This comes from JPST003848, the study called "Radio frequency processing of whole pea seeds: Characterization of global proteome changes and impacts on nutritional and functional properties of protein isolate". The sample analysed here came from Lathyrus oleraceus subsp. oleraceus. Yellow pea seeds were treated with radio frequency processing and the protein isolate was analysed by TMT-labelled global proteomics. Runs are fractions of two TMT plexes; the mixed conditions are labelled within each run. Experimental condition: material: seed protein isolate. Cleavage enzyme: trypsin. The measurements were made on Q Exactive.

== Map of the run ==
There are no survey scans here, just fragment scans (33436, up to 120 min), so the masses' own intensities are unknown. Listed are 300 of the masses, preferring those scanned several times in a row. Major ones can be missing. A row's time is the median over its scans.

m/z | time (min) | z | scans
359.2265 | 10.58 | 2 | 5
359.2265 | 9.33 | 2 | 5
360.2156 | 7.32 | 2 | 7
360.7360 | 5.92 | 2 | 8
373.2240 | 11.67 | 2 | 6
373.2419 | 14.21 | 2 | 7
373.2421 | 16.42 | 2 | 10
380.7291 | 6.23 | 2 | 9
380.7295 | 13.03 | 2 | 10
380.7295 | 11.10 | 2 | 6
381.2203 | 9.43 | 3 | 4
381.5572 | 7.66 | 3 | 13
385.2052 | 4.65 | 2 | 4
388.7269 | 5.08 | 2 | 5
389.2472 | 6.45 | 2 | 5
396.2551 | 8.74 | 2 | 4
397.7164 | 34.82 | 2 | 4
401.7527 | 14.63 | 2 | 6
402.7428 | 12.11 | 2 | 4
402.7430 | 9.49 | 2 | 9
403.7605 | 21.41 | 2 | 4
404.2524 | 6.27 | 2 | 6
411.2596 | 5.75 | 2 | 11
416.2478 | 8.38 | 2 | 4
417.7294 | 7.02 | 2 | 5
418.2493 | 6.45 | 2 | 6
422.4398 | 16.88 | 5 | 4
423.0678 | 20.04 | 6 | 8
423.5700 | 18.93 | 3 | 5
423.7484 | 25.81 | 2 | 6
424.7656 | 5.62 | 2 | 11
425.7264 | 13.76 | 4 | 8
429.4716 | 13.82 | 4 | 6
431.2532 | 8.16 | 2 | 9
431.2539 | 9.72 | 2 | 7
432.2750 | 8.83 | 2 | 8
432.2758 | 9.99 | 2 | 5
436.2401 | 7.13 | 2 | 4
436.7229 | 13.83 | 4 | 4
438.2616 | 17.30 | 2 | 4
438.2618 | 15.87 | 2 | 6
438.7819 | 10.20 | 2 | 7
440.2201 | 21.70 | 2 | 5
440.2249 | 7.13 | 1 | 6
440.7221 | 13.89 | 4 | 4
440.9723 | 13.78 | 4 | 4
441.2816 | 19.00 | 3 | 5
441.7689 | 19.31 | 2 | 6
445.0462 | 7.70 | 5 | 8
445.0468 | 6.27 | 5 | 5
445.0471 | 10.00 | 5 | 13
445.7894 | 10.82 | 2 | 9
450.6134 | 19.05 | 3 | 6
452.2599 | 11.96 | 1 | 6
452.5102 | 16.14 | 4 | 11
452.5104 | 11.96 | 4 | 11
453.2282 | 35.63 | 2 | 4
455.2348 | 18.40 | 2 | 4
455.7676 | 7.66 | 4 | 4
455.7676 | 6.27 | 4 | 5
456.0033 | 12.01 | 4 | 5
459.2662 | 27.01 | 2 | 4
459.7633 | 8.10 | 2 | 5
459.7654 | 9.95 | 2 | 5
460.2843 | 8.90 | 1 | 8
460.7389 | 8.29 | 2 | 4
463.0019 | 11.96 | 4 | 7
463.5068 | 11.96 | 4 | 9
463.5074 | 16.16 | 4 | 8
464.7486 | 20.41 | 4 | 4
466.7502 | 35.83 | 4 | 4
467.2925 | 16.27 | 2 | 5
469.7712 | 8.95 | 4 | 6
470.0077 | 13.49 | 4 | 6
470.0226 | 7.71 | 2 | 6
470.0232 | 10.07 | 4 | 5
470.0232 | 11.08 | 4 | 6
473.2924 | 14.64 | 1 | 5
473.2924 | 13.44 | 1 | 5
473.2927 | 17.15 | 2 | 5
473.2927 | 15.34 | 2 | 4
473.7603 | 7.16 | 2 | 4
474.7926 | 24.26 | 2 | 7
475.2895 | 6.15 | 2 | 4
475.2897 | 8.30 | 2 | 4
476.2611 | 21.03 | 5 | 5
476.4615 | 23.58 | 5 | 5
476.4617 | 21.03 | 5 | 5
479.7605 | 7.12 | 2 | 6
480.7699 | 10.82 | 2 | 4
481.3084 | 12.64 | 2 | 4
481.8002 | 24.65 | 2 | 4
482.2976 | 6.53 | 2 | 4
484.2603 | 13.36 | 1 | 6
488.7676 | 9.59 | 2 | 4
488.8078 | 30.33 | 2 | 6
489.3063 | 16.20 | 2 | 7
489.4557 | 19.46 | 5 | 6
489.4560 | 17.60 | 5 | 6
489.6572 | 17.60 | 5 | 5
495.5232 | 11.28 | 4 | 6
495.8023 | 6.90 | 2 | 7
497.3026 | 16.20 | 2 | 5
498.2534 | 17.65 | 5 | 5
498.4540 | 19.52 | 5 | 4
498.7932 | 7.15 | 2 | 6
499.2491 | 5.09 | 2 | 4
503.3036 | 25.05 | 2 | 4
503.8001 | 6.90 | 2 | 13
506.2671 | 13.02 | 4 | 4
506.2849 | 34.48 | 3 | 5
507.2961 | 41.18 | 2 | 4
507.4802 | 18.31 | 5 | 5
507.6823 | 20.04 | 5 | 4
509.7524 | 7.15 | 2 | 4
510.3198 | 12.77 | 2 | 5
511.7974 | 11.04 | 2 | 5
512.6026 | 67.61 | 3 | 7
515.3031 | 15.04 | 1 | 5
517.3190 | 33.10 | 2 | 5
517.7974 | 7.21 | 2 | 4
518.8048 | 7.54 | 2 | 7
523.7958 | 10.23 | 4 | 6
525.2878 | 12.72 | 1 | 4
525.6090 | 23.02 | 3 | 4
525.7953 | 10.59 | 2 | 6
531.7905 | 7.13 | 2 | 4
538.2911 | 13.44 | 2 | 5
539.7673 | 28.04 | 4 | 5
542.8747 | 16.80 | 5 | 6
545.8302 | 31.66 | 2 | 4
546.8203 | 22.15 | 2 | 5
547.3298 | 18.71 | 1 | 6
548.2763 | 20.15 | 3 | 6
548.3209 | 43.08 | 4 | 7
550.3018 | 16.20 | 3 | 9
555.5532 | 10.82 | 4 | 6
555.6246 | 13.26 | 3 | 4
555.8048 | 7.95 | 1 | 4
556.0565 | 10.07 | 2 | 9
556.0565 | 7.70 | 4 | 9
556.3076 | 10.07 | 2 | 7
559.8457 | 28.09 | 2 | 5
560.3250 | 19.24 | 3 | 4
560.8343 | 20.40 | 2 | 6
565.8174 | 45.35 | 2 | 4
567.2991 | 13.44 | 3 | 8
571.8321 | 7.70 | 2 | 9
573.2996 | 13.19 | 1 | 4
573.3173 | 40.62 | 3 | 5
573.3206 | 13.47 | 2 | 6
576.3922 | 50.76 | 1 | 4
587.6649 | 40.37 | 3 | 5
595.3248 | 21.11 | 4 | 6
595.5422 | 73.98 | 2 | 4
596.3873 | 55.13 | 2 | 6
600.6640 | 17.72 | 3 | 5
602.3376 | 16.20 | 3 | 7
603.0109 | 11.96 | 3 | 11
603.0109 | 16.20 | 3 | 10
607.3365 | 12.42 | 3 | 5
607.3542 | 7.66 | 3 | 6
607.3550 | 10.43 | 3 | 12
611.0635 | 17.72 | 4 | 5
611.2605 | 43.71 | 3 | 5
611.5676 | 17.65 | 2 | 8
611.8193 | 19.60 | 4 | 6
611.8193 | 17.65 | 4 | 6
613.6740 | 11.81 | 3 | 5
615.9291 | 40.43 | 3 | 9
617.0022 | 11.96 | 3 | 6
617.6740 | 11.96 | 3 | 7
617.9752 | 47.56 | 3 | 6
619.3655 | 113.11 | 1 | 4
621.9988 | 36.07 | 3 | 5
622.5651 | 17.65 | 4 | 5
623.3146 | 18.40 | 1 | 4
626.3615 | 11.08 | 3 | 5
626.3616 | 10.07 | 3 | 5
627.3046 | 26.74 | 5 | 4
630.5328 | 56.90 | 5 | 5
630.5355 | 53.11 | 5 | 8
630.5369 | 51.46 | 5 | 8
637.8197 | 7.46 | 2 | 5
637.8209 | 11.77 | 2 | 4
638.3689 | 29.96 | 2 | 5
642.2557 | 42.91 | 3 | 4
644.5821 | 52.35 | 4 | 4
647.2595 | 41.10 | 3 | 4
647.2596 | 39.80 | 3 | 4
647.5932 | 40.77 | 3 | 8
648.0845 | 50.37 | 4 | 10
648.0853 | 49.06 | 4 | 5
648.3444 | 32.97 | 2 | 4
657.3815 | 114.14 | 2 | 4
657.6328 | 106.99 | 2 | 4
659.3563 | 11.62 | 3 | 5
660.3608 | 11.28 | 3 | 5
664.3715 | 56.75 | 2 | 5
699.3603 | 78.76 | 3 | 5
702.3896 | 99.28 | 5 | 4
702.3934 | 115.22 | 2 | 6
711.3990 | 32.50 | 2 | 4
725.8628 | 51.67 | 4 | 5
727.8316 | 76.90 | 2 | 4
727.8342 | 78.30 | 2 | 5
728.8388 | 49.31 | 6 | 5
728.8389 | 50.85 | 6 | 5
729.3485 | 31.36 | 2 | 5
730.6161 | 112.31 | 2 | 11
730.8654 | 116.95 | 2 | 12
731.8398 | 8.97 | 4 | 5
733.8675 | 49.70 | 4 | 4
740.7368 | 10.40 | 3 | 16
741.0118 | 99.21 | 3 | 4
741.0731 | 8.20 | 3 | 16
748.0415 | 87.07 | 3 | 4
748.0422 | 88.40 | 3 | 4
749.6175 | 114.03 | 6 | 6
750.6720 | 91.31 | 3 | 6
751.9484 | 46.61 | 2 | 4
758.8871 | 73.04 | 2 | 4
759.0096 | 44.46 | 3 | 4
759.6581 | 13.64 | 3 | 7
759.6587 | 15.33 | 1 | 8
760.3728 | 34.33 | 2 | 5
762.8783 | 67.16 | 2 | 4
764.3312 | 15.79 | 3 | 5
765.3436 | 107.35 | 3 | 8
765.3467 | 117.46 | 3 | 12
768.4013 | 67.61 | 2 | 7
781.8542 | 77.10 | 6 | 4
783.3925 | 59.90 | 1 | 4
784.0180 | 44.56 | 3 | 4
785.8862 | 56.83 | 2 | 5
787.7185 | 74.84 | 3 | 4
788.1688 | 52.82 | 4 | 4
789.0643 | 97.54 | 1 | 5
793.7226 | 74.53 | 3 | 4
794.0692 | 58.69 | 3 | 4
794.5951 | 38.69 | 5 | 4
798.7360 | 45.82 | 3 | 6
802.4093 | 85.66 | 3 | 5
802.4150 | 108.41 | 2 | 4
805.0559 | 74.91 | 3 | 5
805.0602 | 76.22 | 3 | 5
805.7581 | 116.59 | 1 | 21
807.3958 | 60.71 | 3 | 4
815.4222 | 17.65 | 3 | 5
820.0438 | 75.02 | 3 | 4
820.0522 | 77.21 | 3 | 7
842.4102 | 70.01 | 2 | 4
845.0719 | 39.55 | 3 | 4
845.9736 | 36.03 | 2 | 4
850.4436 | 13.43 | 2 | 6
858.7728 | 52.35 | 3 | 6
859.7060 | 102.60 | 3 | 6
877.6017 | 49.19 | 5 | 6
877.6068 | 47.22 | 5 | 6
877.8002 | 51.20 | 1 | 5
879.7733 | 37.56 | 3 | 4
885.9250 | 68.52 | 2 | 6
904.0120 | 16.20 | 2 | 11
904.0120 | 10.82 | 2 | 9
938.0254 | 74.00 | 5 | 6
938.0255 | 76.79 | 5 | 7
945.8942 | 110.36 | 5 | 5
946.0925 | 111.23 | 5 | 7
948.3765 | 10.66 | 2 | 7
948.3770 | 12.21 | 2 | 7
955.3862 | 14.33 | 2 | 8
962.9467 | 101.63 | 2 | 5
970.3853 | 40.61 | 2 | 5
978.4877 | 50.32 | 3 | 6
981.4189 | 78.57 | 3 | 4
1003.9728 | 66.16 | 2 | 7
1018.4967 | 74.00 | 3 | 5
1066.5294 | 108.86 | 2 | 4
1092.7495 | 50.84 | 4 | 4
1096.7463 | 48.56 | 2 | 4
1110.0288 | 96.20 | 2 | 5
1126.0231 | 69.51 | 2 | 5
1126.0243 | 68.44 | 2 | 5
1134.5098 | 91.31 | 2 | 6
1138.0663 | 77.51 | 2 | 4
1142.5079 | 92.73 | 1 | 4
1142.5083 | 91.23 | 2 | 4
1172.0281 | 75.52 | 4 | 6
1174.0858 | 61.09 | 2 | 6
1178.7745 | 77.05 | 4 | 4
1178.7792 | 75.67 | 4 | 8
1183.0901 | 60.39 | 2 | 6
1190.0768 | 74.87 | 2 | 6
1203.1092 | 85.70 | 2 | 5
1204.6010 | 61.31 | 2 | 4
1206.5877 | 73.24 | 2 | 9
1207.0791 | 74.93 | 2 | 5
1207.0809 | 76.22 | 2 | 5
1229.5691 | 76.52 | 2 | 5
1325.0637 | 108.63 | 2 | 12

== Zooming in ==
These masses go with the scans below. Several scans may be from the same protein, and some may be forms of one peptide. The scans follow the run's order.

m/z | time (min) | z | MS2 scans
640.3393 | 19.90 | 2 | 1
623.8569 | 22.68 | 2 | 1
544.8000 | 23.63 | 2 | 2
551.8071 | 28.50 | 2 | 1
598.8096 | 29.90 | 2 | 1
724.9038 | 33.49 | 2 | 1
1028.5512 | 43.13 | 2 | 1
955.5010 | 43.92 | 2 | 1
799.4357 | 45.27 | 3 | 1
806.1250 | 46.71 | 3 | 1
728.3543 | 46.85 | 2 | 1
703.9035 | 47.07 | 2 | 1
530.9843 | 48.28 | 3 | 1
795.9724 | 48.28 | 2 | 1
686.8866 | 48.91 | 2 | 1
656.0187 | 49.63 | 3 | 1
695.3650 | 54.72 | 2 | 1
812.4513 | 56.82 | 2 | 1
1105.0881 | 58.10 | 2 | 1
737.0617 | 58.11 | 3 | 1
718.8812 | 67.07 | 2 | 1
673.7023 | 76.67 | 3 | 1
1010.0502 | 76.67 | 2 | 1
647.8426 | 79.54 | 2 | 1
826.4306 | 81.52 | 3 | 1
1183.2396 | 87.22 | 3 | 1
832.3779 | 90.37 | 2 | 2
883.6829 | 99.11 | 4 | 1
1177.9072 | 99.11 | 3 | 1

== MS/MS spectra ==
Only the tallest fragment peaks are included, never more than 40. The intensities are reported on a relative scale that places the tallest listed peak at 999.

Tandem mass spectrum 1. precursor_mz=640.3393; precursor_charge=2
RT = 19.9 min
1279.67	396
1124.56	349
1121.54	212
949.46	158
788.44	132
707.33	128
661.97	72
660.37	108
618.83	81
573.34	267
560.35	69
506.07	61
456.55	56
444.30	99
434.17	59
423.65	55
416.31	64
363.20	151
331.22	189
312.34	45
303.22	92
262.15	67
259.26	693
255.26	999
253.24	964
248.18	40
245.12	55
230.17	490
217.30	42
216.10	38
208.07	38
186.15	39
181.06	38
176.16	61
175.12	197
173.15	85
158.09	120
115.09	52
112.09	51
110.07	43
Fragment annotation:
* 175.12 = y1 +R
* 262.15 = y2 +S
* 363.20 = y3 +T
* 707.33 = y6 +SQE
* 949.46 = y8 +LE
* 331.22 = b1 +[+229.1629]-T
* 444.30 = b2 +L
* 573.34 = b3 +E
* 660.37 = b4 +S
* 788.44 = b5 +Q
* 158.09 = y1-NH3
* 245.12 = y2-NH3
* 303.22 = a1
* 416.31 = a2
* 1279.67 = parent
* 112.09 = imm R-NH3
* 230.17 = tag ion
Proposed peptide: [+229.1629]-TLESQETSR
Estimated confidence: 99%
Runners-up: -
Protein: Peptidyl-prolyl cis-trans isomerase (KIW84_030765, A0A9D5AUD9)

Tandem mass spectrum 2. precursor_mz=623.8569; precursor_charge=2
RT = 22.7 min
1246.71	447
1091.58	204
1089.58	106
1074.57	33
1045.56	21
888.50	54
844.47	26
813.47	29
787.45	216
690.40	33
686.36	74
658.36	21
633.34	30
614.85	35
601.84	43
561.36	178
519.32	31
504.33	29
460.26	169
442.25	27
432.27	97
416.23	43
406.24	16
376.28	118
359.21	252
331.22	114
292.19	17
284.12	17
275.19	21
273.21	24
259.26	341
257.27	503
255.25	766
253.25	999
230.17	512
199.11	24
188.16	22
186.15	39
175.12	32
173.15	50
Fragment annotation:
* 376.28 = y1 +K[+229.1629]
* 504.33 = y2 +Q
* 561.36 = y3 +G
* 690.40 = y4 +E
* 787.45 = y5 +P
* 888.50 = y6 +T
* 359.21 = b1 +[+229.1629]-E
* 460.26 = b2 +T
* 686.36 = b4 +PE
* 442.25 = b2-H2O
* 331.22 = a1
* 432.27 = a2
* 658.36 = a4
* 614.85 = parent-H2O++
* 1246.71 = parent
* 284.12 = internal-PEG
* 230.17 = tag ion
Proposed peptide: [+229.1629]-ETPEGQK[+229.1629]
Estimated confidence: 95%
Runners-up: -
Protein: UDP-glucose 6-dehydrogenase (KIW84_023773, A0A9D4YGB3)

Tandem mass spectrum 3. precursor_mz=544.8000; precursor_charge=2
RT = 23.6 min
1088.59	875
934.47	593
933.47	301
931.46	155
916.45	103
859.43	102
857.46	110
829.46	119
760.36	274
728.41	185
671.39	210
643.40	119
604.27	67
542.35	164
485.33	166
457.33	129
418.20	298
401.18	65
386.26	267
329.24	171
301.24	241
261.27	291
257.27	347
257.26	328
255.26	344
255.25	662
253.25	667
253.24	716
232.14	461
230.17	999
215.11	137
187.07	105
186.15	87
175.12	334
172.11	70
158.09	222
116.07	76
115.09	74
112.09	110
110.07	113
Fragment annotation:
* 175.12 = y1 +R
* 232.14 = y2 +G
* 418.20 = y4 +GE
* 604.27 = y6 +GE
* 760.36 = y8 +GV
* 329.24 = b1 +[+229.1629]-V
* 386.26 = b2 +G
* 485.33 = b3 +V
* 542.35 = b4 +G
* 671.39 = b5 +E
* 728.41 = b6 +G
* 857.46 = b7 +E
* 158.09 = y1-NH3
* 215.11 = y2-NH3
* 401.18 = y4-NH3
* 301.24 = a1
* 457.33 = a3
* 643.40 = a5
* 829.46 = a7
* 1088.59 = parent
* 112.09 = imm R-NH3
* 230.17 = tag ion
Proposed peptide: [+229.1629]-VGVGEGEGR
Estimated confidence: 99%
Runners-up: -
Protein: DUF6817 domain-containing protein (KIW84_063203, A0A9D5A9B5)

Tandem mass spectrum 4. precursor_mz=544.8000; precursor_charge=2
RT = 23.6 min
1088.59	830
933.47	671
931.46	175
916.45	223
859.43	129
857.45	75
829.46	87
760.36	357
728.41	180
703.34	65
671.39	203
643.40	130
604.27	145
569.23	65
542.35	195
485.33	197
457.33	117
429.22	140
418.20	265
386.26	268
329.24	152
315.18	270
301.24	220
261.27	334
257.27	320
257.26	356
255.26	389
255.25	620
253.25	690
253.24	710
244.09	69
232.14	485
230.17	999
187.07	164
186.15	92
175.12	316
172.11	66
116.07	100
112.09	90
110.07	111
Same precursor as scan 3 and at about the same time. Shared peaks include scan 3's b5, b6, b7, y1, y2, y4, y6 and y8.
Fragment annotation:
* 175.12 = y1 +R
* 232.14 = y2 +G
* 418.20 = y4 +GE
* 604.27 = y6 +GE
* 703.34 = y7 +V
* 760.36 = y8 +G
* 329.24 = b1 +[+229.1629]-V
* 386.26 = b2 +G
* 485.33 = b3 +V
* 542.35 = b4 +G
* 671.39 = b5 +E
* 728.41 = b6 +G
* 857.45 = b7 +E
* 301.24 = a1
* 457.33 = a3
* 643.40 = a5
* 829.46 = a7
* 1088.59 = parent
* 244.09 = internal-GEG
* 112.09 = imm R-NH3
* 230.17 = tag ion
Proposed peptide: [+229.1629]-VGVGEGEGR
Estimated confidence: 99%
Runners-up: -
Protein: DUF6817 domain-containing protein (KIW84_063203, A0A9D5A9B5)

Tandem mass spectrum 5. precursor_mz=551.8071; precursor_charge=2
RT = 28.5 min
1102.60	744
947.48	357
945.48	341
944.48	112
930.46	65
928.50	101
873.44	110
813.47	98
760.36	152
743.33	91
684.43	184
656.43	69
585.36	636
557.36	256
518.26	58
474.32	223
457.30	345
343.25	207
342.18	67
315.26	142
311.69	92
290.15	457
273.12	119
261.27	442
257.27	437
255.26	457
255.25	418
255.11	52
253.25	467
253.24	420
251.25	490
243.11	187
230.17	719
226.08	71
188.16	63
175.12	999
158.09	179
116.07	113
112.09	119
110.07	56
Fragment annotation:
* 175.12 = y1 +R
* 290.15 = y2 +D
* 518.26 = y4 +VE
* 760.36 = y6 +NQ
* 343.25 = b1 +[+229.1629]-L
* 457.30 = b2 +N
* 585.36 = b3 +Q
* 684.43 = b4 +V
* 813.47 = b5 +E
* 928.50 = b6 +D
* 158.09 = y1-NH3
* 273.12 = y2-NH3
* 743.33 = y6-NH3
* 315.26 = a1
* 557.36 = a3
* 656.43 = a4
* 1102.60 = parent
* 342.18 = internal-NQV
* 112.09 = imm R-NH3
* 230.17 = tag ion
Proposed peptide: [+229.1629]-LNQVEDR
Estimated confidence: 99%
Runners-up: -
Protein: Uncharacterized protein (KIW84_044937, A0A9D4XHP6)

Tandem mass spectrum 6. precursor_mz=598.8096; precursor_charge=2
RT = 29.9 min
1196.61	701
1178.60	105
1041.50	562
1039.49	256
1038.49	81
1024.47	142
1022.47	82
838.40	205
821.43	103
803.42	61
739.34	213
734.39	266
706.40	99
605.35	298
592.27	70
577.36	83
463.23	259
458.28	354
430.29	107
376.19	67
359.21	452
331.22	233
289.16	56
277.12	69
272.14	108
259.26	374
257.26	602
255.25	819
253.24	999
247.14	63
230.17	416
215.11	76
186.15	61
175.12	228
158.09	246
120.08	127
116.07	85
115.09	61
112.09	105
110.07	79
Fragment annotation:
* 175.12 = y1 +R
* 289.16 = y3 +GG
* 376.19 = y4 +S
* 463.23 = y5 +S
* 592.27 = y6 +E
* 739.34 = y7 +F
* 838.40 = y8 +V
* 359.21 = b1 +[+229.1629]-E
* 458.28 = b2 +V
* 605.35 = b3 +F
* 734.39 = b4 +E
* 821.43 = b5 +S
* 158.09 = y1-NH3
* 215.11 = y2-NH3
* 272.14 = y3-NH3
* 803.42 = b5-H2O
* 331.22 = a1
* 430.29 = a2
* 577.36 = a3
* 706.40 = a4
* 1196.61 = parent
* 112.09 = imm R-NH3
* 120.08 = imm F
* 230.17 = tag ion
Proposed peptide: [+229.1629]-EVFESSGGR
Estimated confidence: 99%
Runners-up: -
Protein: D-3-phosphoglycerate dehydrogenase (KIW84_065891, A0A9D4WGM7)

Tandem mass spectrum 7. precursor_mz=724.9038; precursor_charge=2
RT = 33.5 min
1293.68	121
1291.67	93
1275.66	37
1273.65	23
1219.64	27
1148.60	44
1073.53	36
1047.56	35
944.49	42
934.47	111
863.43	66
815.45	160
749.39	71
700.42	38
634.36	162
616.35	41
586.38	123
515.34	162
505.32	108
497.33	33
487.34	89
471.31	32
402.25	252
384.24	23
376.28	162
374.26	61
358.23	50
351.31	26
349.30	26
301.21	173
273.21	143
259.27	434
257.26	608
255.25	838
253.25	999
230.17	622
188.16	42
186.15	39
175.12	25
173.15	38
Fragment annotation:
* 376.28 = y1 +K[+229.1629]
* 505.32 = y2 +E
* 634.36 = y3 +E
* 749.39 = y4 +D
* 863.43 = y5 +N
* 934.47 = y6 +A
* 1047.56 = y7 +L
* 1148.60 = y8 +T
* 301.21 = b1 +[+229.1629]-A
* 402.25 = b2 +T
* 515.34 = b3 +L
* 586.38 = b4 +A
* 700.42 = b5 +N
* 815.45 = b6 +D
* 944.49 = b7 +E
* 1073.53 = b8 +E
* 616.35 = y3-H2O
* 384.24 = b2-H2O
* 497.33 = b3-H2O
* 273.21 = a1
* 374.26 = a2
* 487.34 = a3
* 230.17 = tag ion
Proposed peptide: [+229.1629]-ATLANDEEK[+229.1629]
Estimated confidence: 99%
Runners-up: -
Protein: a variant or close relative of RuBisCO large subunit-binding protein subunit beta, chloroplastic (P08927)

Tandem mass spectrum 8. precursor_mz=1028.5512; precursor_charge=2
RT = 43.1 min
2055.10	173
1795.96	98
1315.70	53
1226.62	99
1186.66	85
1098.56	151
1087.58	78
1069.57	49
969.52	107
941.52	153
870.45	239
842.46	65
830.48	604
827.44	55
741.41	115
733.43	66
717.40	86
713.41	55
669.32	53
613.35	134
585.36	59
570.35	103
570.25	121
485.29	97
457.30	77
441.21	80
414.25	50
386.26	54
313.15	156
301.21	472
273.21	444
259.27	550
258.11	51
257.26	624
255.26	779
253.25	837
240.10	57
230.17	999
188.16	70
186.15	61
Fragment annotation: no assignments
Proposed peptide: unknown

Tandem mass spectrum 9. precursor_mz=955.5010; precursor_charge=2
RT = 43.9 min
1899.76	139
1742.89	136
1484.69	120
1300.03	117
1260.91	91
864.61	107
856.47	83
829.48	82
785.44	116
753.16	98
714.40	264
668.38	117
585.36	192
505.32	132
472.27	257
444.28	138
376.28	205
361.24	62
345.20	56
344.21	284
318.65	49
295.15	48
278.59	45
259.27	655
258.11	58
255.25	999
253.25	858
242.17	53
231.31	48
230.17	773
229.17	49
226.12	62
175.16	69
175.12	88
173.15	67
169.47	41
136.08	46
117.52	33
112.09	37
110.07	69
Fragment annotation:
* 376.28 = y1 +K[+229.1629]
* 505.32 = y2 +E
* 668.38 = y3 +Y
* 344.21 = b1 +[+229.1629]-N
* 472.27 = b2 +Q
* 585.36 = b3 +I
* 714.40 = b4 +E
* 785.44 = b5 +A
* 856.47 = b6 +A
* 444.28 = a2
* 136.08 = imm Y
* 230.17 = tag ion
Proposed peptide: [+229.1629]-NQIEAAEQEYEK[+229.1629]
Estimated confidence: 99%
Runners-up: -
Protein: RuBisCO large subunit-binding protein subunit beta, chloroplastic (P08927)

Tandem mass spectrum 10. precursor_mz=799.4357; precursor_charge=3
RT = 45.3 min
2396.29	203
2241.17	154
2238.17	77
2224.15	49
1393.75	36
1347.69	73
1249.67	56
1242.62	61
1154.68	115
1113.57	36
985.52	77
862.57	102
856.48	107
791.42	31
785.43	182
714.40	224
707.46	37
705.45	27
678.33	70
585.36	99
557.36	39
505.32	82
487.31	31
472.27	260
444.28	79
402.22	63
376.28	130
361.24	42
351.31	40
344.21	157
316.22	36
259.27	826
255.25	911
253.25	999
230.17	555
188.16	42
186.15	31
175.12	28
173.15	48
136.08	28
Against scan 9, the neutral mass is about 486.30 Da heavier. The peaks in common include scan 9's b1, b2, b3, b4, b5, b6, y1 and y2. Shifted by that mass: scan 9's y3 to 1154.68 (y5 here).
Fragment annotation:
* 376.28 = y1 +K[+229.1629]
* 505.32 = y2 +E
* 862.57 = y3 +K[+229.1629]
* 1154.68 = y5 +YE
* 344.21 = b1 +[+229.1629]-N
* 472.27 = b2 +Q
* 585.36 = b3 +I
* 714.40 = b4 +E
* 785.43 = b5 +A
* 856.48 = b6 +A
* 985.52 = b7 +E
* 1113.57 = b8 +Q
* 1242.62 = b9 +E
* 487.31 = y2-H2O
* 316.22 = a1
* 444.28 = a2
* 557.36 = a3
* 2396.29 = parent
* 136.08 = imm Y
* 230.17 = tag ion
Proposed peptide: [+229.1629]-NQIEAAEQEYEK[+229.1629]EK[+229.1629]
Estimated confidence: 99%
Runners-up: -
Protein: RuBisCO large subunit-binding protein subunit beta, chloroplastic (P08927)

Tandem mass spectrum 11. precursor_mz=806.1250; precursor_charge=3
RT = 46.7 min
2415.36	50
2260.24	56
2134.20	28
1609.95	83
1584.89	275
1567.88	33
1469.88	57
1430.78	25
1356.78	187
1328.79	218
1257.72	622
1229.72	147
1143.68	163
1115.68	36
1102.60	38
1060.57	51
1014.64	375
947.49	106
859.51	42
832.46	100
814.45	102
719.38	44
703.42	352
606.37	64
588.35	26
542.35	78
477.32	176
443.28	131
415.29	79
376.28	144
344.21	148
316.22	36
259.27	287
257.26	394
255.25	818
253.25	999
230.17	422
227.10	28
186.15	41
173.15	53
Fragment annotation:
* 376.28 = y1 +K[+229.1629]
* 477.32 = y2 +T
* 606.37 = y3 +E
* 703.42 = y4 +P
* 832.46 = y5 +E
* 947.49 = y6 +D
* 1060.57 = y7 +I
* 344.21 = b1 +[+229.1629]-N
* 443.28 = b2 +V
* 542.35 = b3 +V
* 1014.64 = b5 +K[+229.1629]D
* 1143.68 = b6 +E
* 1257.72 = b7 +N
* 1356.78 = b8 +V
* 1469.88 = b9 +I
* 1584.89 = b10 +D
* 588.35 = y3-H2O
* 814.45 = y5-H2O
* 1567.88 = b10-NH3
* 316.22 = a1
* 415.29 = a2
* 1115.68 = a6
* 1229.72 = a7
* 1328.79 = a8
* 227.10 = internal-EP
* 230.17 = tag ion
Proposed peptide: [+229.1629]-NVVK[+229.1629]DENVIDEPETK[+229.1629]
Estimated confidence: 99%
Runners-up: -
Protein: Uncharacterized protein (KIW84_020075, A0A9D4Y415)

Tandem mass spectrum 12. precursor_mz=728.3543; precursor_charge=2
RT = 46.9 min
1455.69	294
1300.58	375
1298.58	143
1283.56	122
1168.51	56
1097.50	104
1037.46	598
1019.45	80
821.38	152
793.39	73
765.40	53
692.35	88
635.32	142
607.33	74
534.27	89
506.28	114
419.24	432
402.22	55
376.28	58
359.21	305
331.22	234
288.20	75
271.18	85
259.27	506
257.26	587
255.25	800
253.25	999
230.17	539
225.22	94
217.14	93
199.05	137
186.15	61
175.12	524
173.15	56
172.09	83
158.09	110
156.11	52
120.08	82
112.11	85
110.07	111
Fragment annotation:
* 175.12 = y1 +R
* 288.20 = y2 +I
* 419.24 = y3 +M
* 534.27 = y4 +D
* 821.38 = y7 +GTE
* 1097.50 = y9 +FE
* 359.21 = b1 +[+229.1629]-E
* 506.28 = b2 +F
* 635.32 = b3 +E
* 692.35 = b4 +G
* 793.39 = b5 +T
* 1037.46 = b7 +ED
* 1168.51 = b8 +M
* 158.09 = y1-NH3
* 271.18 = y2-NH3
* 402.22 = y3-NH3
* 1019.45 = b7-H2O
* 331.22 = a1
* 607.33 = a3
* 765.40 = a5
* 1455.69 = parent
* 120.08 = imm F
* 230.17 = tag ion
Proposed peptide: [+229.1629]-EFEGTEDMIR
Estimated confidence: 99%
Runners-up: -
Protein: Leucine aminopeptidase (KIW84_066456, A0A9D4WFU1)

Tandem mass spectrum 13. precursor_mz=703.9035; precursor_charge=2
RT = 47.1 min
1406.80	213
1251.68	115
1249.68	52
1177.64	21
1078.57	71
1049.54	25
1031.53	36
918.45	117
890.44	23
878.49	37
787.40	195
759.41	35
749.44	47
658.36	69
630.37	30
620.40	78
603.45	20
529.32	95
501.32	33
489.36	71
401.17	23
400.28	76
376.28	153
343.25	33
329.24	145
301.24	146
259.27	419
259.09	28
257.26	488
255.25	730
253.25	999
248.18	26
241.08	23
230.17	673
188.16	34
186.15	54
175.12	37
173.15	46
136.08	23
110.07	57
Fragment annotation:
* 376.28 = y1 +K[+229.1629]
* 489.36 = y2 +L
* 620.40 = y3 +M
* 749.44 = y4 +E
* 878.49 = y5 +E
* 1078.57 = y7 +AE
* 329.24 = b1 +[+229.1629]-V
* 400.28 = b2 +A
* 529.32 = b3 +E
* 658.36 = b4 +E
* 787.40 = b5 +E
* 918.45 = b6 +M
* 1031.53 = b7 +L
* 301.24 = a1
* 501.32 = a3
* 630.37 = a4
* 759.41 = a5
* 890.44 = a6
* 1406.80 = parent
* 230.17 = tag ion
Proposed peptide: [+229.1629]-VAEEEMLK[+229.1629]
Estimated confidence: 99%
Runners-up: -
Protein: Uncharacterized protein (KIW84_050848, A0A9D4WKU0)

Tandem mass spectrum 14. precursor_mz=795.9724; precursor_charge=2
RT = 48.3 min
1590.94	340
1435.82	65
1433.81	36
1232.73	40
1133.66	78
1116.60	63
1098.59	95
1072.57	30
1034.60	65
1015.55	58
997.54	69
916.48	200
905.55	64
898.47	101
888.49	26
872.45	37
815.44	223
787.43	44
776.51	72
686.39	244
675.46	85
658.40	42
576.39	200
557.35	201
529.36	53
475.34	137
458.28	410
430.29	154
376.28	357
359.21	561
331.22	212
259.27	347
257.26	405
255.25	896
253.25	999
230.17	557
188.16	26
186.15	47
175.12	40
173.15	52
Fragment annotation:
* 376.28 = y1 +K[+229.1629]
* 475.34 = y2 +V
* 576.39 = y3 +T
* 675.46 = y4 +V
* 776.51 = y5 +T
* 905.55 = y6 +E
* 1034.60 = y7 +E
* 1133.66 = y8 +V
* 1232.73 = y9 +V
* 359.21 = b1 +[+229.1629]-E
* 458.28 = b2 +V
* 557.35 = b3 +V
* 686.39 = b4 +E
* 815.44 = b5 +E
* 916.48 = b6 +T
* 1015.55 = b7 +V
* 1116.60 = b8 +T
* 898.47 = b6-H2O
* 997.54 = b7-H2O
* 1098.59 = b8-H2O
* 331.22 = a1
* 430.29 = a2
* 529.36 = a3
* 658.40 = a4
* 787.43 = a5
* 888.49 = a6
* 1590.94 = parent
* 230.17 = tag ion
Proposed peptide: [+229.1629]-EVVEETVTVK[+229.1629]
Estimated confidence: 99%
Runners-up: -
Protein: Uncharacterized protein (KIW84_020075, A0A9D4Y415)

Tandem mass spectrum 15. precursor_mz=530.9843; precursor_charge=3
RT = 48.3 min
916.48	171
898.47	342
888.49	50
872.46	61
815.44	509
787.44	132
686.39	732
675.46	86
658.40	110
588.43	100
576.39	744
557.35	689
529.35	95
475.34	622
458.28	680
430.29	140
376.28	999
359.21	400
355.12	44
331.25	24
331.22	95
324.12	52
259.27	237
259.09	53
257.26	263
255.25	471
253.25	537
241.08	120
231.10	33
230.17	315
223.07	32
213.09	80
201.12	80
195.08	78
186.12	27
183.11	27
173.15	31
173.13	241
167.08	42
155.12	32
Same neutral mass as scan 14, in a different charge state and at about the same time. Recurring here: that scan's b3, b4, b5, b6, y1, y2, y3 and y4.
Fragment annotation:
* 376.28 = y1 +K[+229.1629]
* 475.34 = y2 +V
* 576.39 = y3 +T
* 675.46 = y4 +V
* 359.21 = b1 +[+229.1629]-E
* 458.28 = b2 +V
* 557.35 = b3 +V
* 686.39 = b4 +E
* 815.44 = b5 +E
* 916.48 = b6 +T
* 898.47 = b6-H2O
* 331.22 = a1
* 430.29 = a2
* 529.35 = a3
* 658.40 = a4
* 787.44 = a5
* 888.49 = a6
* 173.13 = internal-TV-CO
* 183.11 = internal-TV-H2O
* 201.12 = internal-TV
* 213.09 = internal-ET-H2O
* 231.10 = internal-ET
* 241.08 = internal-EE-H2O
* 259.09 = internal-EE
* 230.17 = tag ion
Proposed peptide: [+229.1629]-EVVEETVTVK[+229.1629]
Estimated confidence: 99%
Runners-up: -
Protein: Uncharacterized protein (KIW84_020075, A0A9D4Y415)

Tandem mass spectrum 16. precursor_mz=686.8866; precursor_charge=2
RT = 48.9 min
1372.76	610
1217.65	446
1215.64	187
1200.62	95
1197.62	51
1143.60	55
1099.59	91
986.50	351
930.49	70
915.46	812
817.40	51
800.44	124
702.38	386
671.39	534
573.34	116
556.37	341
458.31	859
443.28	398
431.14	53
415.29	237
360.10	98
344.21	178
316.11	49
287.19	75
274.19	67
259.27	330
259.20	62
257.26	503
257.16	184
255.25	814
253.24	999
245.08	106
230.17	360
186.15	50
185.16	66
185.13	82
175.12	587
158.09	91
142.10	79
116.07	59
Fragment annotation:
* 175.12 = y1 +R
* 274.19 = y2 +V
* 458.31 = y4 +AL
* 573.34 = y5 +D
* 702.38 = y6 +E
* 817.40 = y7 +D
* 930.49 = y8 +I
* 287.19 = b1 +[+229.1629]-G
* 344.21 = b2 +G
* 443.28 = b3 +V
* 556.37 = b4 +I
* 671.39 = b5 +D
* 800.44 = b6 +E
* 915.46 = b7 +D
* 986.50 = b8 +A
* 1099.59 = b9 +L
* 158.09 = y1-NH3
* 257.16 = y2-NH3
* 259.20 = a1
* 415.29 = a3
* 1372.76 = parent
* 185.13 = internal-AL
* 245.08 = internal-DE
* 316.11 = internal-EDA
* 360.10 = internal-DED
* 431.14 = internal-DEDA
* 230.17 = tag ion
Proposed peptide: [+229.1629]-GGVIDEDALVR
Estimated confidence: 99%
Runners-up: -
Protein: D-3-phosphoglycerate dehydrogenase (KIW84_065891, A0A9D4WGM7)

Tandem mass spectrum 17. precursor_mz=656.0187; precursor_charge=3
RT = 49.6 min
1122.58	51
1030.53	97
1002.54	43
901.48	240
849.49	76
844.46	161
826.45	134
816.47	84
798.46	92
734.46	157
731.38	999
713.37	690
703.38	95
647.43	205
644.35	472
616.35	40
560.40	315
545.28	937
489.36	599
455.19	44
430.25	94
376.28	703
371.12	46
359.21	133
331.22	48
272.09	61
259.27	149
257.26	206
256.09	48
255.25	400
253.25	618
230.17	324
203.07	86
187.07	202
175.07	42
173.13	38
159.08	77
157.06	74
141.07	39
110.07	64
Fragment annotation:
* 376.28 = y1 +K[+229.1629]
* 489.36 = y2 +L
* 560.40 = y3 +A
* 647.43 = y4 +S
* 734.46 = y5 +S
* 849.49 = y6 +D
* 1122.58 = y9 +GES
* 359.21 = b1 +[+229.1629]-E
* 430.25 = b2 +A
* 545.28 = b3 +D
* 644.35 = b4 +V
* 731.38 = b5 +S
* 844.46 = b6 +I
* 901.48 = b7 +G
* 1030.53 = b8 +E
* 713.37 = b5-H2O
* 826.45 = b6-H2O
* 331.22 = a1
* 616.35 = a4
* 703.38 = a5
* 816.47 = a6
* 1002.54 = a8
* 141.07 = internal-SA-H2O
* 157.06 = internal-SS-H2O
* 159.08 = internal-SA
* 175.07 = internal-SS
* 187.07 = internal-AD
* 203.07 = internal-SD
* 230.17 = tag ion
Proposed peptide: [+229.1629]-EADVSIGESDSSALK[+229.1629]
Estimated confidence: 99%
Runners-up: -
Protein: Uncharacterized protein (KIW84_050848, A0A9D4WKU0)

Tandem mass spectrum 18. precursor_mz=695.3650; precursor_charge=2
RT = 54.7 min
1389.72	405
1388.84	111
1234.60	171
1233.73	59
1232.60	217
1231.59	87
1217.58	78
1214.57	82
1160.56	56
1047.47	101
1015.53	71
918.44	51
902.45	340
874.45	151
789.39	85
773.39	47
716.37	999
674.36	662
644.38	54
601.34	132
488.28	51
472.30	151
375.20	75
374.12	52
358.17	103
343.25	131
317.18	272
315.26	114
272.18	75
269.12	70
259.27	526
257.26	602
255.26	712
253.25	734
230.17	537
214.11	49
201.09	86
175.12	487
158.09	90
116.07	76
Fragment annotation:
* 175.12 = y1 +R
* 375.20 = y3 +AE
* 488.28 = y4 +I
* 674.36 = y5 +W
* 789.39 = y6 +D
* 918.44 = y7 +E
* 1047.47 = y8 +E
* 343.25 = b1 +[+229.1629]-L
* 472.30 = b2 +E
* 601.34 = b3 +E
* 716.37 = b4 +D
* 902.45 = b5 +W
* 1015.53 = b6 +I
* 158.09 = y1-NH3
* 358.17 = y3-NH3
* 315.26 = a1
* 874.45 = a5
* 1389.72 = parent
* 201.09 = internal-AE
* 374.12 = internal-EED
* 230.17 = tag ion
Proposed peptide: [+229.1629]-LEEDWIAER
Estimated confidence: 99%
Runners-up: -
Protein: Uncharacterized protein (KIW84_044937, A0A9D4XHP6)

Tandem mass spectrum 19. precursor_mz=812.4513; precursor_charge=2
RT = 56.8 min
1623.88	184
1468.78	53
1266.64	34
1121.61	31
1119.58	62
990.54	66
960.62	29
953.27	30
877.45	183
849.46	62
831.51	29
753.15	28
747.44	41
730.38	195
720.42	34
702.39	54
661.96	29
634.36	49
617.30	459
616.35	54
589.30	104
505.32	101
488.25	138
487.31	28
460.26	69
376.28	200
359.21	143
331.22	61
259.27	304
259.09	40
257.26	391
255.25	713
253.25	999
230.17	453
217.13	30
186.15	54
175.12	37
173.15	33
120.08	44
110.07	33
Fragment annotation:
* 376.28 = y1 +K[+229.1629]
* 505.32 = y2 +E
* 634.36 = y3 +E
* 747.44 = y4 +L
* 359.21 = b1 +[+229.1629]-E
* 488.25 = b2 +E
* 617.30 = b3 +E
* 730.38 = b4 +I
* 877.45 = b5 +F
* 990.54 = b6 +L
* 1119.58 = b7 +E
* 487.31 = y2-H2O
* 616.35 = y3-H2O
* 331.22 = a1
* 460.26 = a2
* 589.30 = a3
* 702.39 = a4
* 849.46 = a5
* 1623.88 = parent
* 120.08 = imm F
* 230.17 = tag ion
Proposed peptide: [+229.1629]-EEEIFLEEK[+229.1629]
Estimated confidence: 99%
Runners-up: -
Protein: DUF6817 domain-containing protein (KIW84_063203, A0A9D5A9B5)

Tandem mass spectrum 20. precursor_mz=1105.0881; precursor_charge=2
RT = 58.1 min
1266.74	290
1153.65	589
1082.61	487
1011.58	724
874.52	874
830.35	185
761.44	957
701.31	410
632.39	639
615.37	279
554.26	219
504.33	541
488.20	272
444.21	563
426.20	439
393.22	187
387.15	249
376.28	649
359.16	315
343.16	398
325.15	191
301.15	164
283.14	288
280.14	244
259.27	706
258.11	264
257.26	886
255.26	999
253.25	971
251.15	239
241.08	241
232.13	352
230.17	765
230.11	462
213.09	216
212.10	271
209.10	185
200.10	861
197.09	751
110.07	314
Fragment annotation:
* 376.28 = y1 +K[+229.1629]
* 504.33 = y2 +Q
* 632.39 = y3 +Q
* 761.44 = y4 +E
* 874.52 = y5 +L
* 1011.58 = y6 +H
* 1082.61 = y7 +A
* 1153.65 = y8 +A
* 1266.74 = y9 +L
* 343.16 = b3 +[+42.0106]-TAQ
* 444.21 = b4 +T
* 701.31 = b6 +QE
* 830.35 = b7 +E
* 615.37 = y3-NH3
* 197.09 = b2-H2O
* 325.15 = b3-H2O
* 426.20 = b4-H2O
* 554.26 = b5-H2O
* 200.10 = internal-AQ
* 209.10 = internal-AH
* 212.10 = internal-QT-H2O
* 230.11 = internal-QT
* 251.15 = internal-HL
* 258.11 = internal-QE
* 280.14 = internal-AAH
* 283.14 = internal-AQT-H2O
* 301.15 = internal-AQT
* 359.16 = internal-TQE
* 387.15 = internal-QEE
* 393.22 = internal-LAAH
* 488.20 = internal-TQEE
* 110.07 = imm H
* 230.17 = tag ion
Proposed peptide: [+42.0106]-TAQTQEELLAAHLEQQK[+229.1629]
Estimated confidence: 99%
Runners-up: -
Protein: NAC-A/B domain-containing protein (KIW84_032764, A0A9D4XU61)

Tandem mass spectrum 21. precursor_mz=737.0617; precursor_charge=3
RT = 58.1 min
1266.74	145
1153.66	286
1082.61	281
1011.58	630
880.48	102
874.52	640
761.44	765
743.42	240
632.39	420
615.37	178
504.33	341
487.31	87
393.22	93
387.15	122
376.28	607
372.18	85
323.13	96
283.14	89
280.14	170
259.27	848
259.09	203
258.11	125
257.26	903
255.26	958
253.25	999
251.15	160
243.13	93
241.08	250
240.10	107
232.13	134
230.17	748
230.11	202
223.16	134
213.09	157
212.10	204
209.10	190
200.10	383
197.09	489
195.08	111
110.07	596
Same neutral mass as scan 20, in a different charge state and at about the same time. Recurring here: scan 20's y2, y3, y4, y5, y6, y7, y8 and y9.
Fragment annotation:
* 376.28 = y1 +K[+229.1629]
* 504.33 = y2 +Q
* 632.39 = y3 +Q
* 761.44 = y4 +E
* 874.52 = y5 +L
* 1011.58 = y6 +H
* 1082.61 = y7 +A
* 1153.66 = y8 +A
* 1266.74 = y9 +L
* 487.31 = y2-NH3
* 615.37 = y3-NH3
* 743.42 = y4-H2O
* 197.09 = b2-H2O
* 200.10 = internal-AQ
* 209.10 = internal-AH
* 212.10 = internal-QT-H2O
* 223.16 = internal-HL-CO
* 230.11 = internal-QT
* 240.10 = internal-QE-H2O
* 241.08 = internal-EE-H2O
* 243.13 = internal-EL
* 251.15 = internal-HL
* 258.11 = internal-QE
* 259.09 = internal-EE
* 280.14 = internal-AAH
* 372.18 = internal-EEL
* 387.15 = internal-QEE
* 393.22 = internal-LAAH
* 110.07 = imm H
* 230.17 = tag ion
Proposed peptide: [+42.0106]-TAQTQEELLAAHLEQQK[+229.1629]
Estimated confidence: 99%
Runners-up: -
Protein: NAC-A/B domain-containing protein (KIW84_032764, A0A9D4XU61)

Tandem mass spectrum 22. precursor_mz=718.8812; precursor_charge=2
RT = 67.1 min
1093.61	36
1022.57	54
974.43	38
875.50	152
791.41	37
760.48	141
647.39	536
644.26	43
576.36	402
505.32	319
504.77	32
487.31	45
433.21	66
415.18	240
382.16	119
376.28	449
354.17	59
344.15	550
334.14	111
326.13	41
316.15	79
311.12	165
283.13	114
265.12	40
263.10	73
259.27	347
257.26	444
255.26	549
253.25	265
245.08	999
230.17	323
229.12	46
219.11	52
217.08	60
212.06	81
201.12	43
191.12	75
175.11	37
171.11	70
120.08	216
Fragment annotation: no assignments
Proposed peptide: not identified

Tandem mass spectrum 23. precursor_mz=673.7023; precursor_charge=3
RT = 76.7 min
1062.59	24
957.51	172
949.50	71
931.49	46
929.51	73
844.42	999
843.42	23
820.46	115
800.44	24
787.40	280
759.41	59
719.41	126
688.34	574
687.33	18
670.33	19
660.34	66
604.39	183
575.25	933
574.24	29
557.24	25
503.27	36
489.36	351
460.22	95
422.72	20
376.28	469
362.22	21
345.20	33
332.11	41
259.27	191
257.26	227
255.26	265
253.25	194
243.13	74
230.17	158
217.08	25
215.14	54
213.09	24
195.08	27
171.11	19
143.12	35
Fragment annotation:
* 376.28 = y1 +K[+229.1629]
* 489.36 = y2 +I
* 604.39 = y3 +D
* 719.41 = y4 +D
* 820.46 = y5 +T
* 949.50 = y6 +E
* 1062.59 = y7 +L
* 345.20 = b1 +[+229.1629]-D
* 460.22 = b2 +D
* 575.25 = b3 +D
* 688.34 = b4 +I
* 787.40 = b5 +V
* 844.42 = b6 +G
* 957.51 = b7 +I
* 931.49 = y6-H2O
* 557.24 = b3-H2O
* 670.33 = b4-H2O
* 660.34 = a4
* 759.41 = a5
* 929.51 = a7
* 143.12 = internal-GI-CO
* 171.11 = internal-GI
* 215.14 = internal-LE-CO
* 217.08 = internal-TD
* 243.13 = internal-LE
* 332.11 = internal-TDD
* 230.17 = tag ion
Proposed peptide: [+229.1629]-DDDIVGILETDDIK[+229.1629]
Estimated confidence: 99%
Runners-up: -
Protein: 20 kDa chaperonin, chloroplastic (KIW84_013778, A0A9D5GY82)

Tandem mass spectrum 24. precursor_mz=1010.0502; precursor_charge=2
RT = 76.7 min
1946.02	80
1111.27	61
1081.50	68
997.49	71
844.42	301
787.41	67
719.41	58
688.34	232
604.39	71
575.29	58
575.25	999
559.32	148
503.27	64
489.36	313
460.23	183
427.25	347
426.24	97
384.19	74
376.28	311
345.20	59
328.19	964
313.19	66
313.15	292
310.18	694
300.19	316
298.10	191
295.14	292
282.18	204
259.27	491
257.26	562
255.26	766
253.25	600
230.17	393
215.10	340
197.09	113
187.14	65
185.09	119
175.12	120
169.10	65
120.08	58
Same neutral mass as scan 23, in a different charge state and at about the same time. The peaks in common include scan 23's b3, b4, b5, b6, y1, y2, y3 and y4.
Fragment annotation:
* 376.28 = y1 +K[+229.1629]
* 489.36 = y2 +I
* 604.39 = y3 +D
* 719.41 = y4 +D
* 345.20 = b1 +[+229.1629]-D
* 460.23 = b2 +D
* 575.25 = b3 +D
* 688.34 = b4 +I
* 787.41 = b5 +V
* 844.42 = b6 +G
* 328.19 = internal-DIV
* 230.17 = tag ion
Proposed peptide: [+229.1629]-DDDIVGILETDDIK[+229.1629]
Estimated confidence: 99%
Runners-up: -
Protein: 20 kDa chaperonin, chloroplastic (KIW84_013778, A0A9D5GY82)

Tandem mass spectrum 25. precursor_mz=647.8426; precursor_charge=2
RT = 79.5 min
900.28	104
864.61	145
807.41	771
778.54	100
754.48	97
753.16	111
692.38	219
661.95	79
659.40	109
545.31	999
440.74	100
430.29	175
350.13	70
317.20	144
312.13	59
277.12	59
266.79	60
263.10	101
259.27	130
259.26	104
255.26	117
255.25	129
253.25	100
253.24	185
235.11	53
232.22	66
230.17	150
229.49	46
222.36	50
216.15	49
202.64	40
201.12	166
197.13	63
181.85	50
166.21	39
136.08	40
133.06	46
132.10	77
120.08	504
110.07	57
Fragment annotation:
* 132.10 = y1 +I
* 317.20 = b1 +[+229.1629]-S
* 430.29 = b2 +I
* 545.31 = b3 +D
* 692.38 = b4 +F
* 807.41 = b5 +D
* 235.11 = internal-DF-CO
* 263.10 = internal-DF
* 120.08 = imm F
* 230.17 = tag ion
Proposed peptide: [+229.1629]-SIDFDQIDI
Estimated confidence: 75%
Runners-up: -
Protein: ABC-type xenobiotic transporter (KIW84_015123, A0A9D5BPY5), if the peptide is right

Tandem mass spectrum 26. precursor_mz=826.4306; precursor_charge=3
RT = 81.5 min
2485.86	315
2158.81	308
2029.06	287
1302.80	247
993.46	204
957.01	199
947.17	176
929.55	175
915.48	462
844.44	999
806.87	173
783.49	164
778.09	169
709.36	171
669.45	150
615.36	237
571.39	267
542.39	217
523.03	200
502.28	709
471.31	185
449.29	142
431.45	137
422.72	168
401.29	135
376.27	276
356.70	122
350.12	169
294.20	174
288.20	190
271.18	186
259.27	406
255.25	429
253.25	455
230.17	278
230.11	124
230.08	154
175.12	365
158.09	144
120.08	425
Fragment annotation:
* 175.12 = y1 +R
* 288.20 = y2 +L
* 401.29 = y3 +I
* 571.39 = y5 +VA
* 929.55 = y8 +TQE
* 502.28 = b3 +[+229.1629]-SGQ
* 615.36 = b4 +L
* 844.44 = b6 +ND
* 915.48 = b7 +A
* 158.09 = y1-NH3
* 271.18 = y2-NH3
* 230.08 = internal-ND
* 230.11 = internal-TQ
* 120.08 = imm F
* 230.17 = tag ion
Proposed peptide: [+229.1629]-SGQLNDALEDEFTQEVAILR
Estimated confidence: 90%
Runners-up: -
Protein: non-specific serine/threonine protein kinase (KIW84_065230, A0A9D4WG37)

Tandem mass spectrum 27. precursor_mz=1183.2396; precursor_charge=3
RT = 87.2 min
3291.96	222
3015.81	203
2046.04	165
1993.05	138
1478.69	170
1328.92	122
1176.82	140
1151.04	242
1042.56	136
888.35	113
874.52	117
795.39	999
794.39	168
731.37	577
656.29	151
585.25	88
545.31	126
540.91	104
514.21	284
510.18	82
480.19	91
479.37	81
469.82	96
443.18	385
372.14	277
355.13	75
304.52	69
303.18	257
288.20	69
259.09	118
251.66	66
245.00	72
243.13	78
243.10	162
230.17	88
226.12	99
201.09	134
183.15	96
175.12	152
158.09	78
Fragment annotation:
* 175.12 = y1 +R
* 303.18 = y2 +Q
* 243.10 = b2 +[+42.0106]-AE
* 372.14 = b3 +E
* 443.18 = b4 +A
* 514.21 = b5 +A
* 585.25 = b6 +A
* 656.29 = b7 +A
* 158.09 = y1-NH3
Proposed peptide: [+42.0106]-AEEAAAAEALESM[+15.9949]SIAESSTPISTTPQLLSAEQR
Estimated confidence: 60%
Runners-up: -
Protein: tyrosine--tRNA ligase (KIW84_062807, A0A9D4W5Z1), if the peptide is right

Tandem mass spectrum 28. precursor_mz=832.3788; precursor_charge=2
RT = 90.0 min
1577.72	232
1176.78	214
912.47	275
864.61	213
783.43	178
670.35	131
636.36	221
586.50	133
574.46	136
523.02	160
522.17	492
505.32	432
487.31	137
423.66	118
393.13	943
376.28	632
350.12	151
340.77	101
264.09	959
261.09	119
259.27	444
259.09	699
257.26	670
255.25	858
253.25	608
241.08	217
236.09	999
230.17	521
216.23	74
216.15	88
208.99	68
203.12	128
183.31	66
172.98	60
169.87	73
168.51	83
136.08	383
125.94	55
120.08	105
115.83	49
Fragment annotation: no assignments
Proposed peptide: no reliable match

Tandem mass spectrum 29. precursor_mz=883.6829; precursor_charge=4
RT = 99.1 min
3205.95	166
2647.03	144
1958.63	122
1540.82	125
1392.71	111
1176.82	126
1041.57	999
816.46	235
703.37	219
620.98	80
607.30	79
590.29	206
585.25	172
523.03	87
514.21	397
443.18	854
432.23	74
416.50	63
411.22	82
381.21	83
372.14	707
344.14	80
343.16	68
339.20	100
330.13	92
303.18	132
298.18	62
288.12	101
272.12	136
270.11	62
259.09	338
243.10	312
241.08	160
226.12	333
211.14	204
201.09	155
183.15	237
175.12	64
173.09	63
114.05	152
Fragment annotation:
* 175.12 = y1 +R
* 303.18 = y2 +Q
* 590.29 = y5 +SAE
* 703.37 = y6 +L
* 816.46 = y7 +L
* 1041.57 = y9 +PQ
* 1540.82 = y14
* 114.05 = b1 +[+42.0106]-A
* 243.10 = b2 +E
* 372.14 = b3 +E
* 443.18 = b4 +A
* 514.21 = b5 +A
* 585.25 = b6 +A
* 344.14 = a3
* 173.09 = internal-EA-CO
* 183.15 = internal-PI-CO
* 201.09 = internal-EA
* 211.14 = internal-PI
* 226.12 = internal-PQ
* 241.08 = internal-EE-H2O
* 259.09 = internal-EE
* 270.11 = internal-AES-H2O
* 272.12 = internal-EAA
* 288.12 = internal-AES
* 298.18 = internal-PIS
* 330.13 = internal-EEA
* 339.20 = internal-PQL
* 343.16 = internal-EAAA
Proposed peptide: [+42.0106]-AEEAAAAEALESMSIAESSTPISTTPQLLSAEQR
Estimated confidence: 90%
Runners-up: -
Protein: tyrosine--tRNA ligase (KIW84_062807, A0A9D4W5Z1)

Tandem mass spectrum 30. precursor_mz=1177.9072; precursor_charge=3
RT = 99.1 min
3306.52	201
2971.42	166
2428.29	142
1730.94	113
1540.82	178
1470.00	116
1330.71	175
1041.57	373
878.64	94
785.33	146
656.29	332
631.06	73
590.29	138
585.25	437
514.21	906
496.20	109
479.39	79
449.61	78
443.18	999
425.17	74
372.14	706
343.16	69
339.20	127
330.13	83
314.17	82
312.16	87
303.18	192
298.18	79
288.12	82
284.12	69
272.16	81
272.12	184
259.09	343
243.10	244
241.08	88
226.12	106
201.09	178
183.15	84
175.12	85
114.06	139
Same neutral mass as scan 29, at another charge and at about the same time. The peaks in common include scan 29's b4, b5, b6, y1, y2, y5, y9 and y14.
Fragment annotation:
* 175.12 = y1 +R
* 303.18 = y2 +Q
* 590.29 = y5 +SAE
* 1041.57 = y9
* 1330.71 = y12 +STT
* 1540.82 = y14 +PI
* 114.06 = b1 +[+42.0106]-A
* 243.10 = b2 +E
* 372.14 = b3 +E
* 443.18 = b4 +A
* 514.21 = b5 +A
* 585.25 = b6 +A
* 656.29 = b7 +A
* 785.33 = b8 +E
* 425.17 = b4-H2O
* 496.20 = b5-H2O
* 201.09 = internal-EA
* 226.12 = internal-PQ
* 241.08 = internal-EE-H2O
* 259.09 = internal-EE
* 272.12 = internal-EAA
* 272.16 = internal-SIA
* 288.12 = internal-AES
* 298.18 = internal-PIS
* 314.17 = internal-EAL
* 330.13 = internal-EEA
* 339.20 = internal-PQL
* 343.16 = internal-EAAA
Proposed peptide: [+42.0106]-AEEAAAAEALESMSIAESSTPISTTPQLLSAEQR
Estimated confidence: 90%
Runners-up: -
Protein: tyrosine--tRNA ligase (KIW84_062807, A0A9D4W5Z1)

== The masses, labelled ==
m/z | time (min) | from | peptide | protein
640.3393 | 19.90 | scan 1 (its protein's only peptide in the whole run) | [+229.1629]-TLESQETSR | Peptidyl-prolyl cis-trans isomerase (A0A9D5AUD9) (rests on one peptide)
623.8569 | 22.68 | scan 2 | [+229.1629]-ETPEGQK[+229.1629] | UDP-glucose 6-dehydrogenase (A0A9D4YGB3)
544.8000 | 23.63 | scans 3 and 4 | [+229.1629]-VGVGEGEGR | DUF6817 domain-containing protein (A0A9D5A9B5)
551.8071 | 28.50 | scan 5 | [+229.1629]-LNQVEDR | Uncharacterized protein (A0A9D4XHP6)
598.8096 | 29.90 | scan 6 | [+229.1629]-EVFESSGGR | D-3-phosphoglycerate dehydrogenase (A0A9D4WGM7)
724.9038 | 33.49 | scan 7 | [+229.1629]-ATLANDEEK[+229.1629] | a variant or close relative of RuBisCO large subunit-binding protein subunit beta, chloroplastic (P08927)
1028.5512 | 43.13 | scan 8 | unknown | -
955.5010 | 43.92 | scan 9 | [+229.1629]-NQIEAAEQEYEK[+229.1629] | RuBisCO large subunit-binding protein subunit beta, chloroplastic (P08927)
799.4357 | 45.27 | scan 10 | [+229.1629]-NQIEAAEQEYEK[+229.1629]EK[+229.1629] | RuBisCO large subunit-binding protein subunit beta, chloroplastic (P08927)
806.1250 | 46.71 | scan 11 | [+229.1629]-NVVK[+229.1629]DENVIDEPETK[+229.1629] | Uncharacterized protein (A0A9D4Y415)
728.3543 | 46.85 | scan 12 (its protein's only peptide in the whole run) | [+229.1629]-EFEGTEDMIR | Leucine aminopeptidase (A0A9D4WFU1) (rests on one peptide)
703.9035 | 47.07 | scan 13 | [+229.1629]-VAEEEMLK[+229.1629] | Uncharacterized protein (A0A9D4WKU0)
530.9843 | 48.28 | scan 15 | [+229.1629]-EVVEETVTVK[+229.1629] | Uncharacterized protein (A0A9D4Y415)
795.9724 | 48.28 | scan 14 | [+229.1629]-EVVEETVTVK[+229.1629] | Uncharacterized protein (A0A9D4Y415)
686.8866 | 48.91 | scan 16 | [+229.1629]-GGVIDEDALVR | D-3-phosphoglycerate dehydrogenase (A0A9D4WGM7)
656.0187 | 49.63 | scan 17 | [+229.1629]-EADVSIGESDSSALK[+229.1629] | Uncharacterized protein (A0A9D4WKU0)
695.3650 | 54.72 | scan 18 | [+229.1629]-LEEDWIAER | Uncharacterized protein (A0A9D4XHP6)
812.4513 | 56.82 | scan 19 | [+229.1629]-EEEIFLEEK[+229.1629] | DUF6817 domain-containing protein (A0A9D5A9B5)
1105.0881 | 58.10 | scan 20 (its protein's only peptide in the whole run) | [+42.0106]-TAQTQEELLAAHLEQQK[+229.1629] | NAC-A/B domain-containing protein (A0A9D4XU61) (rests on one peptide)
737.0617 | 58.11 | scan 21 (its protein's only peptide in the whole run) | [+42.0106]-TAQTQEELLAAHLEQQK[+229.1629] | NAC-A/B domain-containing protein (A0A9D4XU61) (rests on one peptide)
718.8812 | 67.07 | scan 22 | unknown | -
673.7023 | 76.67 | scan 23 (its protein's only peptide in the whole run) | [+229.1629]-DDDIVGILETDDIK[+229.1629] | 20 kDa chaperonin, chloroplastic (A0A9D5GY82) (rests on one peptide)
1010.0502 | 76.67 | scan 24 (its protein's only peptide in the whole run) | [+229.1629]-DDDIVGILETDDIK[+229.1629] | 20 kDa chaperonin, chloroplastic (A0A9D5GY82) (rests on one peptide)
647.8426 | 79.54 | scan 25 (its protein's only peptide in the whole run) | [+229.1629]-SIDFDQIDI (uncertain) | ABC-type xenobiotic transporter (A0A9D5BPY5), if the peptide is right (rests on one peptide)
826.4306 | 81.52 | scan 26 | [+229.1629]-SGQLNDALEDEFTQEVAILR | non-specific serine/threonine protein kinase (A0A9D4WG37)
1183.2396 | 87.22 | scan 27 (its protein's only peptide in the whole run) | [+42.0106]-AEEAAAAEALESM[+15.9949]SIAESSTPISTTPQLLSAEQR (uncertain) | tyrosine--tRNA ligase (A0A9D4W5Z1), if the peptide is right (rests on one peptide)
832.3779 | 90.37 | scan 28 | unknown | -
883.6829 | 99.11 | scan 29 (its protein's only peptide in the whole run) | [+42.0106]-AEEAAAAEALESMSIAESSTPISTTPQLLSAEQR | tyrosine--tRNA ligase (A0A9D4W5Z1) (rests on one peptide)
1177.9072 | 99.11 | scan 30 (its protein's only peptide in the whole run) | [+42.0106]-AEEAAAAEALESMSIAESSTPISTTPQLLSAEQR | tyrosine--tRNA ligase (A0A9D4W5Z1) (rests on one peptide)

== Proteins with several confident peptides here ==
- Scans 3, 4 and 19: 2 peptides of DUF6817 domain-containing protein (KIW84_063203, A0A9D5A9B5). These scans cover residues 262-270 and 273-281 of its 424 residues.
- Scans 5 and 18: 2 peptides of Uncharacterized protein (KIW84_044937, A0A9D4XHP6). These scans cover residues 117-123 and 127-135 of its 171 residues.
- Scans 6 and 16: 2 peptides of D-3-phosphoglycerate dehydrogenase (KIW84_065891, A0A9D4WGM7). These scans cover residues 105-113 and 281-291 of its 592 residues.
- Scans 7, 9 and 10: 3 peptides of RuBisCO large subunit-binding protein subunit beta, chloroplastic (P08927) or of its close relatives.
- Scans 11, 14 and 15: 2 peptides of Uncharacterized protein (KIW84_020075, A0A9D4Y415). These scans cover residues 100-109 and 154-168 of its 211 residues.
- Scans 13 and 17: 2 peptides of Uncharacterized protein (KIW84_050848, A0A9D4WKU0). These scans cover residues 23-37 and 176-183 of its 438 residues.